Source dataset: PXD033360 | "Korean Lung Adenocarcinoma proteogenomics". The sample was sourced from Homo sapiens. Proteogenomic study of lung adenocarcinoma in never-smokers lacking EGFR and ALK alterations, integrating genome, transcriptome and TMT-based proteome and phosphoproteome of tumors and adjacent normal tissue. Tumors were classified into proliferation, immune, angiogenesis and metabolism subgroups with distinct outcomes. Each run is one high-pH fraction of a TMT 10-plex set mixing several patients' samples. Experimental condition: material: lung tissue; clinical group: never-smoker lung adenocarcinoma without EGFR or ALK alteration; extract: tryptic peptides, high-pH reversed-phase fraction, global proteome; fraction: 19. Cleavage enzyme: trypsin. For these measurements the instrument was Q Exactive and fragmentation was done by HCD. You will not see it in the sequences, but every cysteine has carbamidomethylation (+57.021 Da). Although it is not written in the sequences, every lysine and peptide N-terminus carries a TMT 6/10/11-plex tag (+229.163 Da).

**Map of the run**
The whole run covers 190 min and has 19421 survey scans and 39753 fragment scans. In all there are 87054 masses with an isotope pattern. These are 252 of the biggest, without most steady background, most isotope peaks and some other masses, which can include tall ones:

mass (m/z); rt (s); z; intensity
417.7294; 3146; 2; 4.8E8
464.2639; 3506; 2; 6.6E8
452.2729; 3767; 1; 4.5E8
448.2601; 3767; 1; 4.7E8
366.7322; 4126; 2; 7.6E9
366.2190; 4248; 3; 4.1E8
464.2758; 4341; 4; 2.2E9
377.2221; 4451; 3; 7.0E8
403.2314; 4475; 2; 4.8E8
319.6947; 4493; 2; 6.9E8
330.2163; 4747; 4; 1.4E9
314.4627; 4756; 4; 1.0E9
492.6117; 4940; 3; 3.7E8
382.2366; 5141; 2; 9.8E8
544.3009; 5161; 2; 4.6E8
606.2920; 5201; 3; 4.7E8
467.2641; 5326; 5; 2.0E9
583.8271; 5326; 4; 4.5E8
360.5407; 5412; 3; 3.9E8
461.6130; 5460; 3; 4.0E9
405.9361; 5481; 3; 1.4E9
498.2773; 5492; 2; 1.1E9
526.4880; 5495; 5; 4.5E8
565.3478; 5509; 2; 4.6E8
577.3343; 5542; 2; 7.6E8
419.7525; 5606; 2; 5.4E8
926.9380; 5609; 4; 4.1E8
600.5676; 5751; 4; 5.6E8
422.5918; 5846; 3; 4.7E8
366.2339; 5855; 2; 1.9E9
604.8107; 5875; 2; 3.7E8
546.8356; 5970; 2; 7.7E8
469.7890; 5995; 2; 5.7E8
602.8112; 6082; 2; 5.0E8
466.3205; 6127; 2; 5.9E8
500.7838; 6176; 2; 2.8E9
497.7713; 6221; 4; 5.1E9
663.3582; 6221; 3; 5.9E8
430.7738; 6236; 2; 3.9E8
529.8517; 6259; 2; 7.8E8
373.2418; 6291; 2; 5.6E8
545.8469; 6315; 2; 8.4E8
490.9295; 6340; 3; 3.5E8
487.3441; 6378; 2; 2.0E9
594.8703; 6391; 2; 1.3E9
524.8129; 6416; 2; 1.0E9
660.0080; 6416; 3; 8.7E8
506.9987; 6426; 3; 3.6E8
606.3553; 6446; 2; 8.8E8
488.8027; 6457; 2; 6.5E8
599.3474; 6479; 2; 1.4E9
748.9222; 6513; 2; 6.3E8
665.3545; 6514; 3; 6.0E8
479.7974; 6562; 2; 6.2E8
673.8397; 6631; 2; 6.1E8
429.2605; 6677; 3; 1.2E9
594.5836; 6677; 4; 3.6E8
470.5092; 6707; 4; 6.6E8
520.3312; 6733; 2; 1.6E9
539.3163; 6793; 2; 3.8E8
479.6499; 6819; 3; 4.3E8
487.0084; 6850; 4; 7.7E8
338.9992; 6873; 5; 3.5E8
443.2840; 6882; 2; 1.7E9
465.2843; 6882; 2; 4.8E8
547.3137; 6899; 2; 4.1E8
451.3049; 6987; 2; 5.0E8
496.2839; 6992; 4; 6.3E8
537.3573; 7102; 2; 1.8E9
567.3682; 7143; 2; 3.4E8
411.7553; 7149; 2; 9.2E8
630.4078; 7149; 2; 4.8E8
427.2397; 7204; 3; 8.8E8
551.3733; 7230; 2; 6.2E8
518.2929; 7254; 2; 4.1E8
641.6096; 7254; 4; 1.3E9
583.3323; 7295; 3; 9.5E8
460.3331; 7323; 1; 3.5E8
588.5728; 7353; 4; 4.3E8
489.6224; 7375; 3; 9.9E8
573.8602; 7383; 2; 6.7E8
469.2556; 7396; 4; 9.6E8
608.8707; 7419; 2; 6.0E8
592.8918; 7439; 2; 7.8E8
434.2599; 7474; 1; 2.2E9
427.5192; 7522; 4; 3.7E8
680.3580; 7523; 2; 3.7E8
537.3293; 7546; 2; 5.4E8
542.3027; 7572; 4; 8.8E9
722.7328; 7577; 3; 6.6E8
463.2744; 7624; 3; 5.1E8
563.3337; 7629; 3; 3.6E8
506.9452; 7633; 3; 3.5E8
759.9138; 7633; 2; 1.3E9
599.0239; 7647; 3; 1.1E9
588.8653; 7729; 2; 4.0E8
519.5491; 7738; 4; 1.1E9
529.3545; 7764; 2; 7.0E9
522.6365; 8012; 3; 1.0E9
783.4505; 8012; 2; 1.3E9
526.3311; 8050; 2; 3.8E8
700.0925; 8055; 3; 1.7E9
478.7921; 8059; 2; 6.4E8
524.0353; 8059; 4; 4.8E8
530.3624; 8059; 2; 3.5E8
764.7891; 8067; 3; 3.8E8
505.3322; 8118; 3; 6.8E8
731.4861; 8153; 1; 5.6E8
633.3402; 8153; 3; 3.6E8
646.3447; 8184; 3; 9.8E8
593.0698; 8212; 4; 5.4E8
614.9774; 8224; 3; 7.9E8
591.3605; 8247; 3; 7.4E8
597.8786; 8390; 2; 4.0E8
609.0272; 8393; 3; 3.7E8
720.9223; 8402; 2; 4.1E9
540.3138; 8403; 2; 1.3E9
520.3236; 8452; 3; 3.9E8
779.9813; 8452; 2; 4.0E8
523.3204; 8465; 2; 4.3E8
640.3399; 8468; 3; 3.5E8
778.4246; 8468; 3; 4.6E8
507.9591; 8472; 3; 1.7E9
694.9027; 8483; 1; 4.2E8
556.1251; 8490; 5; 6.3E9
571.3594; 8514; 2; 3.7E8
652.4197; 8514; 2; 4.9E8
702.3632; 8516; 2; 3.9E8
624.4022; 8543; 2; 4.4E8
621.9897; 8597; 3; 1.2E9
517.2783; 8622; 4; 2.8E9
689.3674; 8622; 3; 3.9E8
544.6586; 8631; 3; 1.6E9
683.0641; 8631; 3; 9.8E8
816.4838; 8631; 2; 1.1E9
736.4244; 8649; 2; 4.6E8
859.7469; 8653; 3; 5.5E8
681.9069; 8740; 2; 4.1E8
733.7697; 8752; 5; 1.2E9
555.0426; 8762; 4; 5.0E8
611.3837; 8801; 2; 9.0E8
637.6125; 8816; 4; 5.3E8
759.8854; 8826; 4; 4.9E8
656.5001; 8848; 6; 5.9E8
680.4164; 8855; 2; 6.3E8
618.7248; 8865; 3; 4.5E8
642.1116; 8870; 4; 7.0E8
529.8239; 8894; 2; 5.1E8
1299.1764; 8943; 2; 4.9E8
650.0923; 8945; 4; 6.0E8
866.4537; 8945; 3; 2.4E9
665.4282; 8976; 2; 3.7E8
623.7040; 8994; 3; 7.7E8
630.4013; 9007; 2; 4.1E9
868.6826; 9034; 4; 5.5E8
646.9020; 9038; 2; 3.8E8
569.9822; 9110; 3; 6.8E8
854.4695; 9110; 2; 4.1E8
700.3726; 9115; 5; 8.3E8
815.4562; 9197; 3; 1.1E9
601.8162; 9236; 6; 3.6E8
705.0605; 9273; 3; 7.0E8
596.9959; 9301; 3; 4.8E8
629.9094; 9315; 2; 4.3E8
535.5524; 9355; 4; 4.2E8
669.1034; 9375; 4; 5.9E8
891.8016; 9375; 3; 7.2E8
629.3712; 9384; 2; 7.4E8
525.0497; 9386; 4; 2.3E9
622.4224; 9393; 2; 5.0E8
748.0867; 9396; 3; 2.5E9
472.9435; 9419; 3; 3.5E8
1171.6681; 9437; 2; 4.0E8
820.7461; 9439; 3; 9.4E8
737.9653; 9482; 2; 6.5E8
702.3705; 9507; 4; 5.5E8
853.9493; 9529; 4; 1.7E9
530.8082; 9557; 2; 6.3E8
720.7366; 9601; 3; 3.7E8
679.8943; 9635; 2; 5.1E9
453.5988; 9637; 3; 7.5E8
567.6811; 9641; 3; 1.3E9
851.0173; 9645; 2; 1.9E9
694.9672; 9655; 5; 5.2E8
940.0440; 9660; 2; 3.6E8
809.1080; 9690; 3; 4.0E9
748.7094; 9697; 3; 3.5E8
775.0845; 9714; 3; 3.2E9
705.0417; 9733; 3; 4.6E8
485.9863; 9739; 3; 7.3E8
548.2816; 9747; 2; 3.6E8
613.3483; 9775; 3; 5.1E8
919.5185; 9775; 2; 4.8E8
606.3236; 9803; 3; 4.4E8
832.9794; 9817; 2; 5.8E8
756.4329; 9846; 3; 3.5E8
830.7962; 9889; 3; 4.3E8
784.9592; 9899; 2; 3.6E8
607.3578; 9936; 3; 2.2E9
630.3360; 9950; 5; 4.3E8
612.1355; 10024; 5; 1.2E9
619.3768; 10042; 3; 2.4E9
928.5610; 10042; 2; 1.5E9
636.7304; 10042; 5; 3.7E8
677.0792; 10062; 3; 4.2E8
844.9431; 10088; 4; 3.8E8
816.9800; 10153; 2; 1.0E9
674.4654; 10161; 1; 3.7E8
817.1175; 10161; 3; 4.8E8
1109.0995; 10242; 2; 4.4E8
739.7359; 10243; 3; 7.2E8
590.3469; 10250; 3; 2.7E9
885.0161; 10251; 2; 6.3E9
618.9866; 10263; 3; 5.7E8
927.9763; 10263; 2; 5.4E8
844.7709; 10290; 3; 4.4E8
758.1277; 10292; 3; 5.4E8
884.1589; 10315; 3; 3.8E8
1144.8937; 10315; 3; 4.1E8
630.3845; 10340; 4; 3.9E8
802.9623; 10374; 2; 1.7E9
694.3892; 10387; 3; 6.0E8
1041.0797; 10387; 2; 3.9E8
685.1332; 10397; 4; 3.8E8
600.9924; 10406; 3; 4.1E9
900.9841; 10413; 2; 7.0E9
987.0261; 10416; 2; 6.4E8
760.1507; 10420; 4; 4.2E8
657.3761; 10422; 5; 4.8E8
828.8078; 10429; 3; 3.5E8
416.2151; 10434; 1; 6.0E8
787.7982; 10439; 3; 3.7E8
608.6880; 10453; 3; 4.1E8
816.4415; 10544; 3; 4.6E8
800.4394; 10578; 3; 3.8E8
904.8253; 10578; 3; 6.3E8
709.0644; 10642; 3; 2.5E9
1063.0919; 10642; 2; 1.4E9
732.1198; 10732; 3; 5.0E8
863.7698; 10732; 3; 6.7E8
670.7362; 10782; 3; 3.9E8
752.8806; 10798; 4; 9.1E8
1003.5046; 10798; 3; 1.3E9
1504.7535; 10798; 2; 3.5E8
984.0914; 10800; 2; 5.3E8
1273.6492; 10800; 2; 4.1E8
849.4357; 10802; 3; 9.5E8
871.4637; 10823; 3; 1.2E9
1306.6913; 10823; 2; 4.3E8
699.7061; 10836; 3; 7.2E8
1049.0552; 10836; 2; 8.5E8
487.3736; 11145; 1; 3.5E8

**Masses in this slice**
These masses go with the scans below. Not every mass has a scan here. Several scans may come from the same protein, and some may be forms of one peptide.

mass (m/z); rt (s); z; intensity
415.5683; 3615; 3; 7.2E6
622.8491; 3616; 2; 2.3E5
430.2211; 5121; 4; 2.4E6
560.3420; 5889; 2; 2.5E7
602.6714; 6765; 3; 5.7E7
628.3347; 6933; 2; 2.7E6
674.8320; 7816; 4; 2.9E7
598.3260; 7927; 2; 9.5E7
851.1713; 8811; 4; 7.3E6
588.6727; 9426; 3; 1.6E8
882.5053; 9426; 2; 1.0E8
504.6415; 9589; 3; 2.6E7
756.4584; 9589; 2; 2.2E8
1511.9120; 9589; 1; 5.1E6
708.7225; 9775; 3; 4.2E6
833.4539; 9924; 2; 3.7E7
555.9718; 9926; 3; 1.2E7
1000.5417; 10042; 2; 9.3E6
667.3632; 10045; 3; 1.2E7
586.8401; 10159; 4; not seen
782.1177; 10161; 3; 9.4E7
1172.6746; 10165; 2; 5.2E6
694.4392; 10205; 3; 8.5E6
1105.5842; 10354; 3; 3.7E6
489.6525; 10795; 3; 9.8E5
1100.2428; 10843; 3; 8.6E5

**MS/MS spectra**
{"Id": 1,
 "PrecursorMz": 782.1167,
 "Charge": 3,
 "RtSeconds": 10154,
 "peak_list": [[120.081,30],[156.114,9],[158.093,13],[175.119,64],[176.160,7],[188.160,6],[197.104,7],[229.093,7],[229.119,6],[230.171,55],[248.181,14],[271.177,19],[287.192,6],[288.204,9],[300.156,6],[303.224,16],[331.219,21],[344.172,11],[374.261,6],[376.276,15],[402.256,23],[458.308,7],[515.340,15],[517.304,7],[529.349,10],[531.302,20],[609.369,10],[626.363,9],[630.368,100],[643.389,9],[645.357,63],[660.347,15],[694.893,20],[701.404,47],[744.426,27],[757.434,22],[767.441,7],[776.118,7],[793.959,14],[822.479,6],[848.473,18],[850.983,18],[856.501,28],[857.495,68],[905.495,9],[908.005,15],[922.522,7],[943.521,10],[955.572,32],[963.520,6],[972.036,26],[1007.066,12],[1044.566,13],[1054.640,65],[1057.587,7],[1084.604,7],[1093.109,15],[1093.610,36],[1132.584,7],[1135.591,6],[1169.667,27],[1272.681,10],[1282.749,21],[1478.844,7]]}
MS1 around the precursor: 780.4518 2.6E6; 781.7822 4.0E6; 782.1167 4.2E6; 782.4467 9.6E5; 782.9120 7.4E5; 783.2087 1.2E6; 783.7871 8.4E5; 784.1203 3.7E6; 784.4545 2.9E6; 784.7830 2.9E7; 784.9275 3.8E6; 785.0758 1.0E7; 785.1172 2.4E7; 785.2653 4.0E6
Ions assigned: y1 175.119, y2 288.204, y4 458.308, y5 529.349, y6 643.389, y7 757.434, y8 856.501, y9 955.572, y10 1054.640, y11 1169.667, y12 1282.749, y16++ 857.495, y19++ 1007.066, b1 331.219, b2 402.256, b3 515.340, b4 630.368, b5 701.404, b6 848.473, b7 905.495, b8++ 531.302, b10++ 645.357, b11++ 694.893, b12++ 744.426, b13++ 793.959, b14++ 850.983, b15++ 908.005, b16++ 943.521, b17++ 972.036, y1-NH3 158.093, y2-NH3 271.177, y6-NH3 626.363, y14-NH3 1478.844, b8-NH3 1044.566, b10-NH3 1272.681, b17-NH3++ 963.520, a1 303.224, a2 374.261, int NN 229.093, int LD 229.119, int ALD 300.156, F immonium 120.081, tag ion 230.171
Ranked matches:
- TALDAFGRIDVVVNNAGILR with an M+1 precursor (confidence 99%)

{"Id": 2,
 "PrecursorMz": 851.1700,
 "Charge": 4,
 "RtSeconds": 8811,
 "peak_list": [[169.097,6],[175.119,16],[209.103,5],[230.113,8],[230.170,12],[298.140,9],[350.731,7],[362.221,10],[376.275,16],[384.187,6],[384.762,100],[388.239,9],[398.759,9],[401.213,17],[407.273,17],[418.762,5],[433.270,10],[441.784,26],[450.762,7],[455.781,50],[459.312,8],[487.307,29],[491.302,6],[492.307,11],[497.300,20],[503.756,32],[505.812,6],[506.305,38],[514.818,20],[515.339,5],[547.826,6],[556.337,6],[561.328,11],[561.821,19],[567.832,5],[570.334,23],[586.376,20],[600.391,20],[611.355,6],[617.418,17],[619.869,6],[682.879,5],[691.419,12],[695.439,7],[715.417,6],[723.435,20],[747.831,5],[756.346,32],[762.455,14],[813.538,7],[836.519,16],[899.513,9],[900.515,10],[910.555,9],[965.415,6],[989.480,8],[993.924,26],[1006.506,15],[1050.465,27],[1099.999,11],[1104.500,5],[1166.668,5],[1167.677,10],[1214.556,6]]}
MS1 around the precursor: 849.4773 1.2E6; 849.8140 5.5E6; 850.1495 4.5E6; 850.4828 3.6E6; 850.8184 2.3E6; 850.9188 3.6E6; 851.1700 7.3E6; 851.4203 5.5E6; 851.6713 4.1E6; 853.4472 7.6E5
Ions assigned: y1 175.119, y3 401.213, y8 1006.506, y8++ 503.756, y12++ 756.346, y16++ 965.415, y17++ 993.924, y18++ 1050.465, y19++ 1099.999, y21++ 1214.556, b2 388.239, b3 487.307, b4 600.391, y3-NH3 384.187, y8-NH3 989.480, y9-NH3 1104.500, y12-NH3++ 747.831, b7-CH4SO 910.555, a3 459.312, tag ion 230.170
Ranked matches:
- GTVLM(+15.99)LNTQVLGSSEDNFEDSSQFRPER (confidence 90%)

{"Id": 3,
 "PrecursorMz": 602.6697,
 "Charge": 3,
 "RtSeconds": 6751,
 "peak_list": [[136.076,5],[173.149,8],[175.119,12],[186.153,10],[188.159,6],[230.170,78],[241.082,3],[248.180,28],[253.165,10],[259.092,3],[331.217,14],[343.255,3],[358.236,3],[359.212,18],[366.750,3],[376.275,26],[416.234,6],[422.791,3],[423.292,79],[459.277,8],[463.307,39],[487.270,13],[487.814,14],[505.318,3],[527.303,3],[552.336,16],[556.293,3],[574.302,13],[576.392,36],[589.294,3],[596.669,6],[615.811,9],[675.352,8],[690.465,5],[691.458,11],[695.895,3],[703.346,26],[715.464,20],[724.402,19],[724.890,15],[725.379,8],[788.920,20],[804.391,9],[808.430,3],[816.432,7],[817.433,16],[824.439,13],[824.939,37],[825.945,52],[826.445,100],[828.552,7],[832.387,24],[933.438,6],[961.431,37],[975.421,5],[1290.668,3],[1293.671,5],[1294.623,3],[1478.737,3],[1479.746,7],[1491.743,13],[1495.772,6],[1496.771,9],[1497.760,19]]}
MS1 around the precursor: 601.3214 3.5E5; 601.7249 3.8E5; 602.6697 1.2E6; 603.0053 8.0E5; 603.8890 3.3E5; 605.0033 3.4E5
Ions assigned: y1 376.275, y2 463.307, y3 576.392, y4++ 366.750, y5++ 423.292, y6++ 487.814, y7++ 552.336, y10++ 695.895, y11++ 724.402, b1 359.212, b2 416.234, b3 487.270, b4 574.302, b5 703.346, b6 832.387, b7 961.431, b9++ 615.811, y4-NH3 715.464, y4-NH3++ 358.236, y5-NH3 828.552, b4-H2O 556.293, a1 331.217, a3 459.277, a5 675.352, a6 804.391, a7 933.438, p-H2O+++ 596.669, int EE-H2O 241.082, int EE 259.092, tag ion 230.170
Ranked matches:
- EGASEEEIRLSK (confidence 99%)

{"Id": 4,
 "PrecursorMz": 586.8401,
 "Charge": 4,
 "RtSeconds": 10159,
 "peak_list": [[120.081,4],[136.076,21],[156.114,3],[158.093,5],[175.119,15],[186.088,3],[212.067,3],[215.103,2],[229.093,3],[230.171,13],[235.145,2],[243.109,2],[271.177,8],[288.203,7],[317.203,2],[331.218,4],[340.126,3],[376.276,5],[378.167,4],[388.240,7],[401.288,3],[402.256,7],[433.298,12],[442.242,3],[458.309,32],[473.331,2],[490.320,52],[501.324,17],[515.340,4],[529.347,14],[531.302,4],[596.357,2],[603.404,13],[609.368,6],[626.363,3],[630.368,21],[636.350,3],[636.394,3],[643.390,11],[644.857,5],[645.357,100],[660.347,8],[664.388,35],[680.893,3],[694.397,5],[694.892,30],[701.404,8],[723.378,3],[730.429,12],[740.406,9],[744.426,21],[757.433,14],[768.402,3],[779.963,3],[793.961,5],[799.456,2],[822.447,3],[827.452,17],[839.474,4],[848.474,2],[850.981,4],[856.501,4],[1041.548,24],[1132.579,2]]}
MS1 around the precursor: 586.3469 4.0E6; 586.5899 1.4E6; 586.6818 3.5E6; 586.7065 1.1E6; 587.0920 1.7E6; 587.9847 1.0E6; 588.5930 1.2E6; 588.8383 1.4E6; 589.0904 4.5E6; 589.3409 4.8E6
Ions assigned: y1 175.119, y2 288.203, y3 401.288, y4 458.309, y5 529.347, y6 643.390, y7 757.433, y8 856.501, b1 331.218, b2 402.256, b3 515.340, b4 630.368, b5 701.404, b6 848.474, b8++ 531.302, b10++ 645.357, b11++ 694.892, b12++ 744.426, b13++ 793.961, b14++ 850.981, y1-NH3 158.093, y2-NH3 271.177, y6-NH3 626.363, y7-NH3 740.406, y8-NH3 839.474, b10-H2O++ 636.350, int NA 186.088, int DV 215.103, int NN 229.093, int NAG 243.109, int GRID 442.242, F immonium 120.081, tag ion 230.171
Ranked matches:
- TALDAFGRIDVVVNNAGILR with an M+1 precursor (confidence 99%)

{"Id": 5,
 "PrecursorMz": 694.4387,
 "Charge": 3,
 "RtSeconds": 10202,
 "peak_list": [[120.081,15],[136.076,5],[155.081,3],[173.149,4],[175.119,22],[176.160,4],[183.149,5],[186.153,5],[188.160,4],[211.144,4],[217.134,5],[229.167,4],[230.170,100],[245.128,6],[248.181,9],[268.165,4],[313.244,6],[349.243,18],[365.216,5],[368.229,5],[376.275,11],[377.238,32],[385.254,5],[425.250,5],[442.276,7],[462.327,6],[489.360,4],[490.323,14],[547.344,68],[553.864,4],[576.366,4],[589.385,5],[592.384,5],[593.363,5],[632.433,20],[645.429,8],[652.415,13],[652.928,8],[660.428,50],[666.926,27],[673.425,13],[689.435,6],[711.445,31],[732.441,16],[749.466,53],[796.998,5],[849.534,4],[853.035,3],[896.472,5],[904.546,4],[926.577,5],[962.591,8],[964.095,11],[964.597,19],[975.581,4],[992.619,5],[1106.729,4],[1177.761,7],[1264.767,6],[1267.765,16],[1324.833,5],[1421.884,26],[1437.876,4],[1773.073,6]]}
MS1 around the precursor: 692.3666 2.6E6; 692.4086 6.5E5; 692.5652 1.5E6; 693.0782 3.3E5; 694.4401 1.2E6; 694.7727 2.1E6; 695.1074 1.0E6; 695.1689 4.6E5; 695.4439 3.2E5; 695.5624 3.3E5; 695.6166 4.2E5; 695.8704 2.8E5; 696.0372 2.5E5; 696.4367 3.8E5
Ions assigned: y1 175.119, y3 385.254, y4 442.276, y6 652.415, y7 749.466, y8 1106.729, y8++ 553.864, y9 1177.761, y9++ 589.385, y10 1324.833, y11 1421.884, y11++ 711.445, y14++ 853.035, b1 377.238, b2 490.323, b3 547.344, b4 660.428, b6 904.546, b7 975.581, b8++ 666.926, y3-NH3 368.229, y4-NH3 425.250, y7-NH3 732.441, a1 349.243, a2 462.327, a4 632.433, int GP 155.081, int IP-CO 183.149, int IP 211.144, int PF-CO 217.134, int PF 245.128, int GIP 268.165, int PPLG 365.216, int FAK 576.366, int PFAK 673.425, F immonium 120.081, tag ion 230.170
Ranked matches:
- FLGIPFAKPPLGPLR (confidence 99%)

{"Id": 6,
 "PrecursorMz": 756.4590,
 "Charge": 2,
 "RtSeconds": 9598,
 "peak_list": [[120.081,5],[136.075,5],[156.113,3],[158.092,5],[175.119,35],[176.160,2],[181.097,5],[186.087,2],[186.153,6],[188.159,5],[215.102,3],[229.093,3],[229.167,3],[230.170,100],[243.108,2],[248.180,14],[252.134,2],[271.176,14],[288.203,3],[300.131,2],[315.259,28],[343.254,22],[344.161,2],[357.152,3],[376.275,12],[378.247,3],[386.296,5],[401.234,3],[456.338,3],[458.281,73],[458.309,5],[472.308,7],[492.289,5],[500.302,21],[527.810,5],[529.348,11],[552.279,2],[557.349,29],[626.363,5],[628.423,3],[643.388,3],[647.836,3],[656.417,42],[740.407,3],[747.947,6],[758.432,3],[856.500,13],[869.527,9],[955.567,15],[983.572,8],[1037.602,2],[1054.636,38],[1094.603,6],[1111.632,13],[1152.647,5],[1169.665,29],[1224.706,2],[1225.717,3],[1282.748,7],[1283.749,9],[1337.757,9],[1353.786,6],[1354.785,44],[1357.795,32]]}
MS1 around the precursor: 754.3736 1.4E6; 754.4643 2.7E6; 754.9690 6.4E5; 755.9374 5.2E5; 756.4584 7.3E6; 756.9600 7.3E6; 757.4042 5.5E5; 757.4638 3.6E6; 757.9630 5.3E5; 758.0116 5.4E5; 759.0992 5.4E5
Ions assigned: y1 175.119, y2 288.203, y4 458.309, y5 529.348, y6 643.388, y8 856.500, y9 955.567, y10 1054.636, y11 1169.665, b1 343.254, b2 458.281, b3 557.349, b4 656.417, b6 869.527, b7 983.572, b9 1111.632, b10 1224.706, y1-NH3 158.092, y2-NH3 271.176, y6-NH3 626.363, y7-NH3 740.407, y11-NH3 1152.647, b9-NH3 1094.603, a1 315.259, a4 628.423, p-NH3++ 747.947, int NA 186.087, int DV 215.102, int NN 229.093, int NAG 243.108, int NNA 300.131, int NNAG 357.152, tag ion 230.170, b10 isotope 1225.717
Ranked matches:
- IDVVVNNAGILR (confidence 99%)

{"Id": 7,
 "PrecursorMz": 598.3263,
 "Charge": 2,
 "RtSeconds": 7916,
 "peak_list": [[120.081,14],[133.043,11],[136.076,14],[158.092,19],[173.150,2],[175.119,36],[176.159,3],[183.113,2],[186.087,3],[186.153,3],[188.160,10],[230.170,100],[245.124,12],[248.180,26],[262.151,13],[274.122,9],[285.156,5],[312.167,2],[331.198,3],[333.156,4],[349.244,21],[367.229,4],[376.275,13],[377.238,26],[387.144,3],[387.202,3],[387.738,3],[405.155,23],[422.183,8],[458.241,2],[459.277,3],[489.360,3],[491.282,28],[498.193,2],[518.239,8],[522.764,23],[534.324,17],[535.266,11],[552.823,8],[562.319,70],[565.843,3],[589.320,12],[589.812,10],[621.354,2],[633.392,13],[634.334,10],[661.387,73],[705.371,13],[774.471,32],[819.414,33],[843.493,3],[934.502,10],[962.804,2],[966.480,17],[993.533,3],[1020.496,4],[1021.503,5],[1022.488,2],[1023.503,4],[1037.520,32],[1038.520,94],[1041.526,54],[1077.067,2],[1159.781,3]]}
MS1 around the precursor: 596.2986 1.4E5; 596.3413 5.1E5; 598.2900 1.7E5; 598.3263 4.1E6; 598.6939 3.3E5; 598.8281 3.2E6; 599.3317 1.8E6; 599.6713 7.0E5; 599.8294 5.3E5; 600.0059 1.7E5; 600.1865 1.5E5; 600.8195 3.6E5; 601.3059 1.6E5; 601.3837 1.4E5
Ions assigned: y1 175.119, y2 262.151, y3 422.183, y4 535.266, y5 634.334, y6 705.371, y7 819.414, b1 377.238, b2 491.282, b3 562.319, b4 661.387, b5 774.471, b6 934.502, y1-NH3 158.092, y2-NH3 245.124, y3-NH3 405.155, y4-NH3 518.239, a1 349.244, a3 534.324, a4 633.392, p-H2O++ 589.320, p-NH3++ 589.812, int NA 186.087, int LC 274.122, int NAV 285.156, F immonium 120.081, C(cam) immonium 133.043, tag ion 230.170
Ranked matches:
- FNAVLCSR (confidence 99%)

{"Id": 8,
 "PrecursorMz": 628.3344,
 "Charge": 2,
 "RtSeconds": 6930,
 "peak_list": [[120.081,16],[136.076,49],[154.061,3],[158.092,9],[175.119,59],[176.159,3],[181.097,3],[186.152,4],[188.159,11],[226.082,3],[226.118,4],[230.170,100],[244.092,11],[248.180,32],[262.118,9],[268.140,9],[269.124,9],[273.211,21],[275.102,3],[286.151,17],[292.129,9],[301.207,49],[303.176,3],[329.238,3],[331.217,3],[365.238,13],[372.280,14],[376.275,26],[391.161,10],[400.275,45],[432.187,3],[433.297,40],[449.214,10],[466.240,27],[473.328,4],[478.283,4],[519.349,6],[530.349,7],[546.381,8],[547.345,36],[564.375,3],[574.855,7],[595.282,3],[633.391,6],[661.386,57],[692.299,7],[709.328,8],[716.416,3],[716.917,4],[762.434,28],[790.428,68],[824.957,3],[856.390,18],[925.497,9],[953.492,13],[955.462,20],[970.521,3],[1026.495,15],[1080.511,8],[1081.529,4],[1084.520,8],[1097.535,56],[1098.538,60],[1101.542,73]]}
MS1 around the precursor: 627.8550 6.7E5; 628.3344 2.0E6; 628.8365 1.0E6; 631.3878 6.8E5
Ions assigned: y1 175.119, y2 303.176, y3 466.240, y4 595.282, y5 709.328, y6 856.390, y7 955.462, b1 301.207, b2 400.275, b3 547.345, b4 661.386, b5 790.428, b6 953.492, y1-NH3 158.092, y2-NH3 286.151, y3-NH3 449.214, y5-NH3 692.299, a1 273.211, a2 372.280, a3 519.349, a4 633.391, a5 762.434, a6 925.497, int NE-H2O 226.082, int NE 244.092, int FN 262.118, int YQ 292.129, int FNE 391.161, F immonium 120.081, Y immonium 136.076, tag ion 230.170
Ranked matches:
- AVFNEYQR (confidence 99%)

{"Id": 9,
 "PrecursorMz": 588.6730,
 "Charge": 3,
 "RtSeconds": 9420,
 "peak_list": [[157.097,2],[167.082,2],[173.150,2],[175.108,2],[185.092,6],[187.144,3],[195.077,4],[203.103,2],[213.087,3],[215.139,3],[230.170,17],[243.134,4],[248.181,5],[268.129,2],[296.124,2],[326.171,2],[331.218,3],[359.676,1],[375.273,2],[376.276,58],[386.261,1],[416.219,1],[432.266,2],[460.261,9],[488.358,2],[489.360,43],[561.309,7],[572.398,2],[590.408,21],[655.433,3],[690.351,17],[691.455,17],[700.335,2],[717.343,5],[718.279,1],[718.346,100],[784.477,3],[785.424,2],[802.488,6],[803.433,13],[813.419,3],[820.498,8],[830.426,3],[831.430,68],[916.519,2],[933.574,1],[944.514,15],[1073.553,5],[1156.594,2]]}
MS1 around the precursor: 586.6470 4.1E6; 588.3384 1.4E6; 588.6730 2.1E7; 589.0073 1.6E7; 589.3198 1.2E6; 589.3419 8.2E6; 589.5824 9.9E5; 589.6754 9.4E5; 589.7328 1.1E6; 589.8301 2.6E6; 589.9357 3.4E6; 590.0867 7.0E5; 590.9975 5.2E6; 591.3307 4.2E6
Ions assigned: y1 376.276, y2 489.360, y3 590.408, y4 691.455, y5 820.498, y6 933.574, b1 331.218, b2 460.261, b4 718.346, b5 831.430, b6 944.514, b7 1073.553, y3-H2O 572.398, y5-H2O 802.488, b4-H2O 700.335, b5-H2O 813.419, b8-H2O 1156.594, a2 432.266, a3 561.309, a4 690.351, a5 803.433, a6 916.519, int TT-CO 175.108, int TT-H2O 185.092, int TL-CO 187.144, int TT 203.103, int TL 215.139, int EL 243.134, tag ion 230.170
Ranked matches:
- TEEELLETTLK (confidence 99%)

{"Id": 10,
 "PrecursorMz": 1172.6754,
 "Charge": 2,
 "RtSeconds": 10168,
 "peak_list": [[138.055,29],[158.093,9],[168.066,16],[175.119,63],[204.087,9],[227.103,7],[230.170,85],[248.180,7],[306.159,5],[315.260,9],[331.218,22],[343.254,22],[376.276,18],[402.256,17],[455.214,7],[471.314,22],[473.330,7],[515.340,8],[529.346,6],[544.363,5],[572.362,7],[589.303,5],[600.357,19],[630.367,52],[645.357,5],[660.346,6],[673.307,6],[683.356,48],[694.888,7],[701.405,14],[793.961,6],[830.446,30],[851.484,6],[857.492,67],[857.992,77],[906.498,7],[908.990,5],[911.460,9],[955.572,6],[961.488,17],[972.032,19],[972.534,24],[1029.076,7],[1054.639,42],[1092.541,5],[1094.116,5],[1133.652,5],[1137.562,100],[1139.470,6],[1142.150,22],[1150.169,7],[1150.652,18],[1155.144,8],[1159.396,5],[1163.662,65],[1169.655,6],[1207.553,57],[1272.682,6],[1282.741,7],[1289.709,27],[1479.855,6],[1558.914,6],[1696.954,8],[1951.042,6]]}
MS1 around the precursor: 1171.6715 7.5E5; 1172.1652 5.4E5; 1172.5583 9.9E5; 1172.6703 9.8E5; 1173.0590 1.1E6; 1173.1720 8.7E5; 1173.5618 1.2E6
Ions assigned: y1 175.119, y5 529.346, y9 955.572, y10 1054.639, y11 1169.655, y12 1282.741, y16++ 857.492, b1 331.218, b2 402.256, b3 515.340, b4 630.367, b5 701.405, b10 1289.709, b10++ 645.357, b11++ 694.888, b13++ 793.961, b17++ 972.032, y1-NH3 158.093, y16-NH3 1696.954, y17-NH3++ 906.498, b10-NH3 1272.682, p-NH3++ 1163.662, tag ion 230.170, y16++ isotope 857.992, b17++ isotope 972.534
Ranked matches:
- TALDAFGRIDVVVNNAGILR with an M+1 precursor (confidence 99%)

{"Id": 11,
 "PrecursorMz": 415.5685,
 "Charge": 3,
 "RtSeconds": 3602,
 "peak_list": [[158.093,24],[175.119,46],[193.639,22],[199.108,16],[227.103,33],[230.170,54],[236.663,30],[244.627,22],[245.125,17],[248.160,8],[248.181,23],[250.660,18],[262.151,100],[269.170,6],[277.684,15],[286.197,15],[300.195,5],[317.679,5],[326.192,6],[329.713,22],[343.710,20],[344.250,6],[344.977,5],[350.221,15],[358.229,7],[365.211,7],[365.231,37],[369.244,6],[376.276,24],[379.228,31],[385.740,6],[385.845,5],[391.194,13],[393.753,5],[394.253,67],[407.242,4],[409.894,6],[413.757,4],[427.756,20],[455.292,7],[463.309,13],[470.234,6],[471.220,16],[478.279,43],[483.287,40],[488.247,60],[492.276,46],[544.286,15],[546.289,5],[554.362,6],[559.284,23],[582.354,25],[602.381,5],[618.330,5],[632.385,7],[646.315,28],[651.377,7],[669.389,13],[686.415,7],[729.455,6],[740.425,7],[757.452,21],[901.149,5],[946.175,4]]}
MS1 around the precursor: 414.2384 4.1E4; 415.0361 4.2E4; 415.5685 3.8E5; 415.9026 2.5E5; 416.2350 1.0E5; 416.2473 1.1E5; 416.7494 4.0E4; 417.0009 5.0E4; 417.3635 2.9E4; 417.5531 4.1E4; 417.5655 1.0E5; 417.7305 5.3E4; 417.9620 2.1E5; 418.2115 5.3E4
Ions assigned: y1 175.119, y2 262.151, y3 391.194, y4 488.247, y4++ 244.627, y5 559.284, y6 646.315, b1++ 193.639, b2++ 250.660, b3++ 300.195, b4 686.415, b4++ 343.710, b5 757.452, b5++ 379.228, b6++ 427.756, b7++ 492.276, y1-NH3 158.093, y2-NH3 245.125, y4-H2O 470.234, y4-NH3 471.220, b2-NH3 483.287, b3-NH3 582.354, b4-NH3 669.389, b5-NH3 740.425, a5 729.455, p-NH3+++ 409.894, int PE-CO 199.108, int PE 227.103, tag ion 230.170
Ranked matches:
- RNVSAPESR (confidence 99%)

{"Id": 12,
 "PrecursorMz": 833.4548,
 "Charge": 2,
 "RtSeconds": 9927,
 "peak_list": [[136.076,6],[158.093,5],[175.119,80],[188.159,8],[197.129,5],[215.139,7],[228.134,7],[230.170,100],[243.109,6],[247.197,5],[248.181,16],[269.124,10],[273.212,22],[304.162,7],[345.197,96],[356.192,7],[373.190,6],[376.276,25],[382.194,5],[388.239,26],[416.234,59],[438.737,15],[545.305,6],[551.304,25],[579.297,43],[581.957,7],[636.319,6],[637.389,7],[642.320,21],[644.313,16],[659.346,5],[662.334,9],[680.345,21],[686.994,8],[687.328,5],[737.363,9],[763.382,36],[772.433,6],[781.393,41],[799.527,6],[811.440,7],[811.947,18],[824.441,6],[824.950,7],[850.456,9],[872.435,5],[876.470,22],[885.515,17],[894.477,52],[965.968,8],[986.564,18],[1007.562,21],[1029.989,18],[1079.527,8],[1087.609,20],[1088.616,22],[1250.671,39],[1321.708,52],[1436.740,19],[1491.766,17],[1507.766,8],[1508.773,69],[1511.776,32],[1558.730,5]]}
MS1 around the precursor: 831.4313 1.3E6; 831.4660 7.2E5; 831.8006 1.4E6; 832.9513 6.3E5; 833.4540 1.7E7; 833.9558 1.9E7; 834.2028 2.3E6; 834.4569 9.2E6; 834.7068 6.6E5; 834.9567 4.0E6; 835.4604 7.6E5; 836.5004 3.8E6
Ions assigned: y1 175.119, y2 304.162, y4 545.305, y5 659.346, y6 772.433, y7 885.515, y8 986.564, y9 1087.609, y10 1250.671, y11 1321.708, b1 345.197, b2 416.234, b3 579.297, b4 680.345, b5 781.393, b6 894.477, b7 1007.562, y1-NH3 158.093, y5-NH3 642.320, b4-H2O 662.334, b5-H2O 763.382, b6-H2O 876.470, a2 388.239, a3 551.304, p-H2O++ 824.441, int TL-H2O 197.129, int TL 215.139, int LN 228.134, int NQ 243.109, int LNQ 356.192, Y immonium 136.076, tag ion 230.170, p-H2O++ isotope 824.950, y9 isotope 1088.616
Ranked matches:
- DAYTTLLNQLER (confidence 99%)

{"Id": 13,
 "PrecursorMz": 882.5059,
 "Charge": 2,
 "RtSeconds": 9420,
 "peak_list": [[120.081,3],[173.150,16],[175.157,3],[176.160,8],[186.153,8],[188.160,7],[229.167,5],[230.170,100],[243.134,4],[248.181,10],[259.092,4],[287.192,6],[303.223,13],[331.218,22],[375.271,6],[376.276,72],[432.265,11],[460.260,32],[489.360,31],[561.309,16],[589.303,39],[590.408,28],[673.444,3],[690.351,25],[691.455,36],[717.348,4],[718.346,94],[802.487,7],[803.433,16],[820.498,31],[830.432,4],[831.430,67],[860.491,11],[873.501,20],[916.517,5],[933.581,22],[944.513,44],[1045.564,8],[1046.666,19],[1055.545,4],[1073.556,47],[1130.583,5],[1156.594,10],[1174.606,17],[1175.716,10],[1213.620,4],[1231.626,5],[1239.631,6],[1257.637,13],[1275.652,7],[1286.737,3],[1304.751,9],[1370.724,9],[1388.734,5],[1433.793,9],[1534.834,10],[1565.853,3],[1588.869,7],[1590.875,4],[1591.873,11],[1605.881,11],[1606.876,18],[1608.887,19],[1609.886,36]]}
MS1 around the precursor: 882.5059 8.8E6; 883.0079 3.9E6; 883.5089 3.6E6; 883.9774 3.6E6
The same neutral mass as scan 9, at another charge and at about the same time. Recurring here: scan 9's b6, b7, y1, y2, y3, y4, y5 and y6.
Ions assigned: y1 376.276, y2 489.360, y3 590.408, y4 691.455, y5 820.498, y6 933.581, y7 1046.666, y8 1175.716, y9 1304.751, y10 1433.793, b1 331.218, b2 460.260, b3 589.303, b4 718.346, b5 831.430, b6 944.513, b7 1073.556, b8 1174.606, b9 1275.652, b10 1388.734, y4-H2O 673.444, y5-H2O 802.487, y9-H2O 1286.737, b7-H2O 1055.545, b8-H2O 1156.594, b9-H2O 1257.637, b10-H2O 1370.724, a1 303.223, a2 432.265, a3 561.309, a4 690.351, a5 803.433, a6 916.517, a7 1045.564, p-H2O++ 873.501, int EL 243.134, int EE 259.092, tag ion 230.170
Ranked matches:
- TEEELLETTLK (confidence 99%)

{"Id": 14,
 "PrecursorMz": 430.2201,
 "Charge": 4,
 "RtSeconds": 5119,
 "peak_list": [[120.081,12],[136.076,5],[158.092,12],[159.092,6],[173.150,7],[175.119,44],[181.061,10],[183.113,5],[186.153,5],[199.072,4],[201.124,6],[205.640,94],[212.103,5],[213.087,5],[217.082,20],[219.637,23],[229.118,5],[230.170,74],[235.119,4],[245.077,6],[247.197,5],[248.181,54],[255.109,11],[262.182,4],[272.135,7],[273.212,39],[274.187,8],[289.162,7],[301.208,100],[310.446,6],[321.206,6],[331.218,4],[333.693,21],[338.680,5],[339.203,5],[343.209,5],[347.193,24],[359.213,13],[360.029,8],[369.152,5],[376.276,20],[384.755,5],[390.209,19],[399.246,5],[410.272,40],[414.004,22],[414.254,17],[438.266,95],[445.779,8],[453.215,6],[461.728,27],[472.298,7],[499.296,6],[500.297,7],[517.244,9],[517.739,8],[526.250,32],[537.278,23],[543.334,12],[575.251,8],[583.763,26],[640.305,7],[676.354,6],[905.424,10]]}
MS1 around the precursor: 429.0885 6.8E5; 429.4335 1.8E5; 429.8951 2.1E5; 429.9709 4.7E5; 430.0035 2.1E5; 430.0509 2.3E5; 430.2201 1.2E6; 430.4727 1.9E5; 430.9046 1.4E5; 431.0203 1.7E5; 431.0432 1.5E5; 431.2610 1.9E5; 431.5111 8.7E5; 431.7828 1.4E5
Ions assigned: y1 175.119, y2 289.162, y3 390.209, y4 537.278, y5++ 347.193, y8++ 461.728, y9++ 526.250, y10++ 583.763, y11++ 640.305, b1 301.208, b2 438.266, b2++ 219.637, b4++ 333.693, y1-NH3 158.092, y2-NH3 272.135, y5-NH3 676.354, y5-NH3++ 338.680, y8-NH3 905.424, y8-NH3++ 453.215, y9-H2O++ 517.244, y9-NH3++ 517.739, y10-NH3++ 575.251, a1 273.212, a2 410.272, int LD-CO 201.124, int DE-CO 217.082, int LD 229.118, int DE 245.077, F immonium 120.081, tag ion 230.170
Ranked matches:
- AHLDEGGDRFTNR with an M+1 precursor (confidence 99%)

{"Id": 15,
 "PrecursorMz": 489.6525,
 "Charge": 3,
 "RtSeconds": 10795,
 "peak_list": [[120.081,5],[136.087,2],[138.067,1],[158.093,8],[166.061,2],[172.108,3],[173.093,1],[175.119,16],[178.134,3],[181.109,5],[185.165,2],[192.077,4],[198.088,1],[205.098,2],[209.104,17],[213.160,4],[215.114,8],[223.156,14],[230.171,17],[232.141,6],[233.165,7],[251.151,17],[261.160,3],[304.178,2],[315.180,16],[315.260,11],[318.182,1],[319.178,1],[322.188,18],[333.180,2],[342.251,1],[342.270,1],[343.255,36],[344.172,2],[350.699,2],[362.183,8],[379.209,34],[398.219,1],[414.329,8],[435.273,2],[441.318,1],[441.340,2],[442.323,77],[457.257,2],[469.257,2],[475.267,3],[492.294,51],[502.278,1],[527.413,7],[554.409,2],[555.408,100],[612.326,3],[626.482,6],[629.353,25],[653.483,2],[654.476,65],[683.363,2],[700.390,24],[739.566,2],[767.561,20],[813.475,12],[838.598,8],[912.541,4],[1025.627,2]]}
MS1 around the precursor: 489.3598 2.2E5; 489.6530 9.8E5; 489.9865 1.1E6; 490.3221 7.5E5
Ions assigned: y1 175.119, y2 232.141, y3 379.209, y4 492.294, y5 629.353, y5++ 315.180, y6 700.390, y6++ 350.699, y7 813.475, y8 912.541, y9 1025.627, b1 343.255, b2 442.323, b3 555.408, b4 654.476, b5 767.561, b6 838.598, y1-NH3 158.093, y2-NH3 215.114, y3-NH3 362.183, y4-NH3 475.267, y5-NH3 612.326, y6-NH3 683.363, a1 315.260, a2 414.329, a3 527.413, a4 626.482, a5 739.566, int AH-CO 181.109, int VL-CO 185.165, int FG 205.098, int AH 209.104, int VL 213.160, int HL-CO 223.156, int LF-CO 233.165, int HL 251.151, int LF 261.160, int LFG 318.182, int LAH 322.188, int HLF 398.219, int LAHL 435.273, int AHLF 469.257, F immonium 120.081, tag ion 230.171
Ranked matches:
- LVLVLAHLFGR (confidence 99%)

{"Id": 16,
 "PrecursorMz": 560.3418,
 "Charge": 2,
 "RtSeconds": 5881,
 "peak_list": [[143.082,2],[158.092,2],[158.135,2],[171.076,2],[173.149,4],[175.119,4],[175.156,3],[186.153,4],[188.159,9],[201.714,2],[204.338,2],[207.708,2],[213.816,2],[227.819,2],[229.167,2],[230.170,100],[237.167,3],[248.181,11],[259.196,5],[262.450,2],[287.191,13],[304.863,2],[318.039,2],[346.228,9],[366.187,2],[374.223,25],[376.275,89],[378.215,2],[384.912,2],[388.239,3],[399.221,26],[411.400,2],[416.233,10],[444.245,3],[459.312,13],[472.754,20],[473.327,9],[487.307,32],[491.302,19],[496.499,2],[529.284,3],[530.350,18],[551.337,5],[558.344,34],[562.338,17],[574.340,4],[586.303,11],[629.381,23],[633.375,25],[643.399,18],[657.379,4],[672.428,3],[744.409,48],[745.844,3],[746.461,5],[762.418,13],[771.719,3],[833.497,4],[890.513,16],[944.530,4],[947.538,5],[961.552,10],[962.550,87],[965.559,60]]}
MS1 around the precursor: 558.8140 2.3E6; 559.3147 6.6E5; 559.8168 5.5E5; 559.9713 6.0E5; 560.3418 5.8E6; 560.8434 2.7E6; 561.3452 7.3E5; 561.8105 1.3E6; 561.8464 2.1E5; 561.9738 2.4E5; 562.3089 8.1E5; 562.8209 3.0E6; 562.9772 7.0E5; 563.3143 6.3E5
Ions assigned: y1 376.275, y2 491.302, y3 562.338, y4 633.375, y5 746.461, y6 833.497, b1 287.191, b2 374.223, b3 487.307, b4 558.344, b5 629.381, b6 744.409, a1 259.196, a2 346.228, a3 459.312, a4 530.350, p-H2O++ 551.337, int AA 143.082, tag ion 230.170
Ranked matches:
- GSLAADK (confidence 99%)

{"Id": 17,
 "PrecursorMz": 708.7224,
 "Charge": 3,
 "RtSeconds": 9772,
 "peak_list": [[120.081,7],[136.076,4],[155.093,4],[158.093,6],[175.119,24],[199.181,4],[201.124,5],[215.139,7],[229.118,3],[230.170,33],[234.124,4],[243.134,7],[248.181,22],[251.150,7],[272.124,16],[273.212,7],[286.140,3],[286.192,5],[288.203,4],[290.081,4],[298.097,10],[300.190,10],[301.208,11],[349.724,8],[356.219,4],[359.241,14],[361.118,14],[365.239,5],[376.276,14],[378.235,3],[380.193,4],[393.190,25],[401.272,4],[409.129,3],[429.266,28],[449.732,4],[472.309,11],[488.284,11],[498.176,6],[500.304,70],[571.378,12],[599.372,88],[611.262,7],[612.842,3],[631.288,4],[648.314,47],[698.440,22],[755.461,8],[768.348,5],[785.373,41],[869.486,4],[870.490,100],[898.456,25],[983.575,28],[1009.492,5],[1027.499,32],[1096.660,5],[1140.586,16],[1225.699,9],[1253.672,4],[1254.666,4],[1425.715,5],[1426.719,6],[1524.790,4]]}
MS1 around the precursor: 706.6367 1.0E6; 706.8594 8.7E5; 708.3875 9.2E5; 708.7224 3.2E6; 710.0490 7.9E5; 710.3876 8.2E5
Ions assigned: y1 175.119, y2 288.203, y3 359.241, y4 488.284, y5 648.314, y6 785.373, y6++ 393.190, y7 898.456, y7++ 449.732, y8 1027.499, y9 1140.586, y10 1253.672, y12 1425.715, y13 1524.790, b1 301.208, b2 429.266, b3 500.304, b4 599.372, b5 698.440, b6 755.461, b7 870.490, b8 983.575, b9 1096.660, b10 1225.699, y1-NH3 158.093, y5-NH3 631.288, y6-NH3 768.348, y8-H2O 1009.492, a1 273.212, a2 401.272, a3 472.309, a4 571.378, int DL-CO 201.124, int LE-CO 215.139, int DL 229.118, int LE 243.134, int LH 251.150, int VGD 272.124, int GDL 286.140, int CE 290.081, int HC 298.097, int LLE 356.219, int CEA 361.118, int ELH 380.193, int HCEA 498.176, tag ion 230.170, y10 isotope 1254.666, y12 isotope 1426.719
Ranked matches:
- AQAVVGDLLELHCEALR with an M+1 precursor (confidence 99%)

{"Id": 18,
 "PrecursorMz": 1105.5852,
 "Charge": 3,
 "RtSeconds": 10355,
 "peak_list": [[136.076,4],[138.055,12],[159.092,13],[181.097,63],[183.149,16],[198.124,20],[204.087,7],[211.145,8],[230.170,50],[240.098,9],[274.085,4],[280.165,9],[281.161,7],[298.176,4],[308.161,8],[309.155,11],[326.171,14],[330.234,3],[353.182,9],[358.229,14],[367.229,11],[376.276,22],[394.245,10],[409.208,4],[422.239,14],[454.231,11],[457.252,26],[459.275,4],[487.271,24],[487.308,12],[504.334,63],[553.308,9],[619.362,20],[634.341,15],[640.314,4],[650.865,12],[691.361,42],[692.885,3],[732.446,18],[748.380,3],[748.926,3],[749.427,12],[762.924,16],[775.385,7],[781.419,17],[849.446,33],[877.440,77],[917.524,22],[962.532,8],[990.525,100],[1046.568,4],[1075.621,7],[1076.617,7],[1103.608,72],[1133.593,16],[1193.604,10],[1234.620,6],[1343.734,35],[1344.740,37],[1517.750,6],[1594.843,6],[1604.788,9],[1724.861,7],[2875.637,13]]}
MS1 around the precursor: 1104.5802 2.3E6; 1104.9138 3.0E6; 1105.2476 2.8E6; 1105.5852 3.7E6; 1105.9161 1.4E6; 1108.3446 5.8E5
Ions assigned: y1 376.276, y2 504.334, y3 619.362, y4 732.446, y6 917.524, y7 1046.568, y8 1133.593, y10 1343.734, y13 1724.861, b1 358.229, b2 487.271, b3 634.341, b4 691.361, b5 877.440, b6 990.525, b7 1103.608, y2-NH3 487.308, y5-NH3++ 422.239, a1 330.234, a5 849.446, a6 962.532, a7 1075.621, int IP-CO 183.149, int IP 211.145, int PLS-H2O 280.165, int PLS 298.176, Y immonium 136.076, W immonium 159.092, tag ion 230.170, a7 isotope 1076.617, y10 isotope 1344.740
Ranked matches:
- QEFGWLIPM(+15.99)QLMSYPLSEGQLDQK with an M+2 precursor (confidence 75%)
- QEFGWLIPMQLM(+15.99)SYPLSEGQLDQK with an M+2 precursor (confidence 5%)
- QEFGWLIP(+15.99)MQLMSYPLSEGQLDQK with an M+2 precursor (confidence 5%)

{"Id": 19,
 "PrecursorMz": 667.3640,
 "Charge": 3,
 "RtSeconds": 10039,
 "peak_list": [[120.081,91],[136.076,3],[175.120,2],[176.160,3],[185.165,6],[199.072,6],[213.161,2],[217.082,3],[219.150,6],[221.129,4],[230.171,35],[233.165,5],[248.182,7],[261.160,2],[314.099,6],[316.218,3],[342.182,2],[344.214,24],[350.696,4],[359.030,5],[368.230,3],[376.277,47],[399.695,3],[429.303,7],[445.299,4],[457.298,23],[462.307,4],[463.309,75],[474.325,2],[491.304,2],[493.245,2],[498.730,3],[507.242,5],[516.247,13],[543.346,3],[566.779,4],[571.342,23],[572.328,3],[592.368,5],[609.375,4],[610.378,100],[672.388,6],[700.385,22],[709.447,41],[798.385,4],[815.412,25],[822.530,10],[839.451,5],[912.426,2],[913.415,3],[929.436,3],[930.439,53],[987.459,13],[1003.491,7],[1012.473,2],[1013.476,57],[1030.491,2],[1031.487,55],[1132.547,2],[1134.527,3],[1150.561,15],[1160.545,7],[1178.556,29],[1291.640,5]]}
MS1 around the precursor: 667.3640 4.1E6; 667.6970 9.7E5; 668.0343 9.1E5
Ions assigned: y1 376.277, y2 463.309, y3 610.378, y4 709.447, y5 822.530, b1 344.214, b2 457.298, b3 571.342, b4 700.385, b5 815.412, b6 930.439, b7 1031.487, b8 1178.556, b9 1291.640, y2-H2O 445.299, y3-H2O 592.368, b5-NH3 798.385, b6-H2O 912.426, b6-NH3 913.415, b7-H2O 1013.476, b8-H2O 1160.545, a1 316.218, a2 429.303, a3 543.346, a4 672.388, a7 1003.491, a8 1150.561, int LV-CO 185.165, int DT-H2O 199.072, int LV 213.161, int DT 217.082, int FL-CO 233.165, int FL 261.160, F immonium 120.081, tag ion 230.171
Ranked matches:
- NLNEDDTFLVFSK (confidence 99%)

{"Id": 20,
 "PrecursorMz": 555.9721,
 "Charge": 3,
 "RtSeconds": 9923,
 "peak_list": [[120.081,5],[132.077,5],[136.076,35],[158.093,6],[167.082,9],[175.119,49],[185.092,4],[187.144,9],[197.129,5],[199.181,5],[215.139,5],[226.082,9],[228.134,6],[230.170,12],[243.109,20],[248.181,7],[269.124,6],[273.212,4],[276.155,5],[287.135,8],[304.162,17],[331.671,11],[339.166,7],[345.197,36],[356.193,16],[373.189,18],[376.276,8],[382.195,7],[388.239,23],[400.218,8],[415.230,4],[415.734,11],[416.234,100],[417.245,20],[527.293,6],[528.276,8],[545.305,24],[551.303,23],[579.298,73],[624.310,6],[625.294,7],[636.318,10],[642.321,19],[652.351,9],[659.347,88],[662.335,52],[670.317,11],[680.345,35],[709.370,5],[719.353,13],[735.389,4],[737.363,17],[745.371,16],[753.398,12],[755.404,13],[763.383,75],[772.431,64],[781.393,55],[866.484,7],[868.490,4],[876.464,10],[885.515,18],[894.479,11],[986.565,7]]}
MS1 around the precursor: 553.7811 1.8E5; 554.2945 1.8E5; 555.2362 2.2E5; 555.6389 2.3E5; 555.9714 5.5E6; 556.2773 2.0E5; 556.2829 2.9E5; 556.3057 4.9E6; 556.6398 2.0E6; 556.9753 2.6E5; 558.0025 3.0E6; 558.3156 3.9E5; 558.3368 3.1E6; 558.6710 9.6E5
The same neutral mass as scan 12, at another charge and at about the same time. The peaks in common include scan 12's b6, y1, y2, y4, y5, y6, y7 and y8.
Ions assigned: y1 175.119, y2 304.162, y3 417.245, y4 545.305, y5 659.347, y6 772.431, y7 885.515, y8 986.565, b1 345.197, b2 416.234, b3 579.298, b4 680.345, b5 781.393, b6 894.479, y1-NH3 158.093, y2-NH3 287.135, y3-NH3 400.218, y4-H2O 527.293, y4-NH3 528.276, y5-NH3 642.321, y6-NH3 755.404, y7-NH3 868.490, y11-H2O++ 652.351, b4-H2O 662.335, b5-H2O 763.383, b6-H2O 876.464, a2 388.239, a3 551.303, a5 753.398, a6 866.484, int TL-CO 187.144, int TL-H2O 197.129, int TL 215.139, int LN 228.134, int NQ 243.109, int LNQ 356.193, Y immonium 136.076, tag ion 230.170
Ranked matches:
- DAYTTLLNQLER (confidence 99%)

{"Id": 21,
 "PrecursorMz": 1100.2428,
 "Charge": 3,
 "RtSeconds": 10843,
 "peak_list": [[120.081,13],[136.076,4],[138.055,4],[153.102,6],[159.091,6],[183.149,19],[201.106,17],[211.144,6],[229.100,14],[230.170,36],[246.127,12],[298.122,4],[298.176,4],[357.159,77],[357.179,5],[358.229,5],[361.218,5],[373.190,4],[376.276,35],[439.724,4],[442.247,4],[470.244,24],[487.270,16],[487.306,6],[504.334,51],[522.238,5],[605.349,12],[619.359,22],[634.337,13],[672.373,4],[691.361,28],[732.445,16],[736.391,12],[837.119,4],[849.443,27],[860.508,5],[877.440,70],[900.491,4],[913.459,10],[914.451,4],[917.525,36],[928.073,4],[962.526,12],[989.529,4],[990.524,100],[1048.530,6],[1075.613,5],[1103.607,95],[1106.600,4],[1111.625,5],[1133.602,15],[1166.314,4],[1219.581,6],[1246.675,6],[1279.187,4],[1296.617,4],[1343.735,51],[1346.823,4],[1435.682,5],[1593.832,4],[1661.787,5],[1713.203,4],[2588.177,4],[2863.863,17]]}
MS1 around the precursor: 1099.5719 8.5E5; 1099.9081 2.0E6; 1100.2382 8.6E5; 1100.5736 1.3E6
Ions assigned: y1 376.276, y2 504.334, y3 619.359, y4 732.445, y5 860.508, y6 917.525, y8 1133.602, y9 1246.675, y10 1343.735, y10++ 672.373, y12 1593.832, b1 358.229, b2 487.270, b3 634.337, b4 691.361, b5 877.440, b6 990.524, b7 1103.607, y2-NH3 487.306, y6-NH3 900.491, b2-NH3 470.244, a5 849.443, a6 962.526, a7 1075.613, int IP-CO 183.149, int PM-CO 201.106, int IP 211.144, int PM 229.100, int PLS 298.176, int PMQ 357.159, int QLD 357.179, int MQL 373.190, F immonium 120.081, Y immonium 136.076, W immonium 159.091, tag ion 230.170
Ranked matches:
- QEFGWLIPMQLMSYPLSEGQLDQK with an M+2 precursor (confidence 98%)

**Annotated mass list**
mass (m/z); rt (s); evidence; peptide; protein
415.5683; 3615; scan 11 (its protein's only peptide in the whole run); RNVSAPESR; MRPL44 (rests on one peptide)
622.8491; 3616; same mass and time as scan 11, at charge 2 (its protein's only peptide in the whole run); RNVSAPESR; MRPL44 (rests on one peptide)
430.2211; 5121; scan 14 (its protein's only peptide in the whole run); AHLDEGGDRFTNR with an M+1 precursor; ITGA11 (rests on one peptide)
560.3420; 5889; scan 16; GSLAADK; HSD17B4
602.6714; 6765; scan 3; EGASEEEIRLSK; CES1
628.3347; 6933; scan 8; AVFNEYQR; ANXA11
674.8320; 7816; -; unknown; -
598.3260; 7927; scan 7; FNAVLCSR; ANXA11
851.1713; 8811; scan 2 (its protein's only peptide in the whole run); GTVLM(+15.99)LNTQVLGSSEDNFEDSSQFRPER; CYP24A1 (rests on one peptide)
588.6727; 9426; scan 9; TEEELLETTLK; CES1
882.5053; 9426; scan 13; TEEELLETTLK; CES1
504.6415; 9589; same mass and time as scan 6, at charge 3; IDVVVNNAGILR; HSD17B4
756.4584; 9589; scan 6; IDVVVNNAGILR; HSD17B4
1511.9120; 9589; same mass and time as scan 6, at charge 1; IDVVVNNAGILR; HSD17B4
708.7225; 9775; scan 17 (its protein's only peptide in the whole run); AQAVVGDLLELHCEALR with an M+1 precursor; FCRL5 (rests on one peptide)
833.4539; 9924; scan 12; DAYTTLLNQLER; DDX60
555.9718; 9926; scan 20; DAYTTLLNQLER; DDX60
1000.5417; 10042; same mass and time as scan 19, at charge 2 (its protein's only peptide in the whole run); NLNEDDTFLVFSK; NLN (rests on one peptide)
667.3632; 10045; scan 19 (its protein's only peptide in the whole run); NLNEDDTFLVFSK; NLN (rests on one peptide)
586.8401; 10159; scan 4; TALDAFGRIDVVVNNAGILR with an M+1 precursor; HSD17B4
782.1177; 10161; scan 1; TALDAFGRIDVVVNNAGILR with an M+1 precursor; HSD17B4
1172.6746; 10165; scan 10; TALDAFGRIDVVVNNAGILR with an M+1 precursor; HSD17B4
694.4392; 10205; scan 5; FLGIPFAKPPLGPLR; CES1 (or a close relative)
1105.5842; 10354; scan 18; QEFGWLIPM(+15.99)QLMSYPLSEGQLDQK with an M+2 precursor (site uncertain); CES1
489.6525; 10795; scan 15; LVLVLAHLFGR; DDX60
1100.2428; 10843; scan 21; QEFGWLIPMQLMSYPLSEGQLDQK with an M+2 precursor; CES1

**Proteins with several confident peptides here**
- Scans 1, 4, 6, 10 and 16: 3 peptides of Peroxisomal multifunctional enzyme type 2 (HSD17B4, P51659). These scans cover residues 51-57 and 85-104 of its 736 residues.
- Scans 3, 5, 9, 13, 18 and 21: 4 peptides of Liver carboxylesterase 1 (CES1, P23141). These scans cover residues 50-64, 290-300, 353-376 and 483-494 of its 567 residues. 1 of the peptides could also come from a close relative.
- Scans 7 and 8: 2 peptides of Annexin A11 (ANXA11, P50995). These scans cover residues 379-386 and 393-400 of its 505 residues.
- Scans 12, 15 and 20: 2 peptides of Probable ATP-dependent RNA helicase DDX60 (DDX60, Q8IY21). These scans cover residues 209-220 and 1483-1493 of its 1712 residues.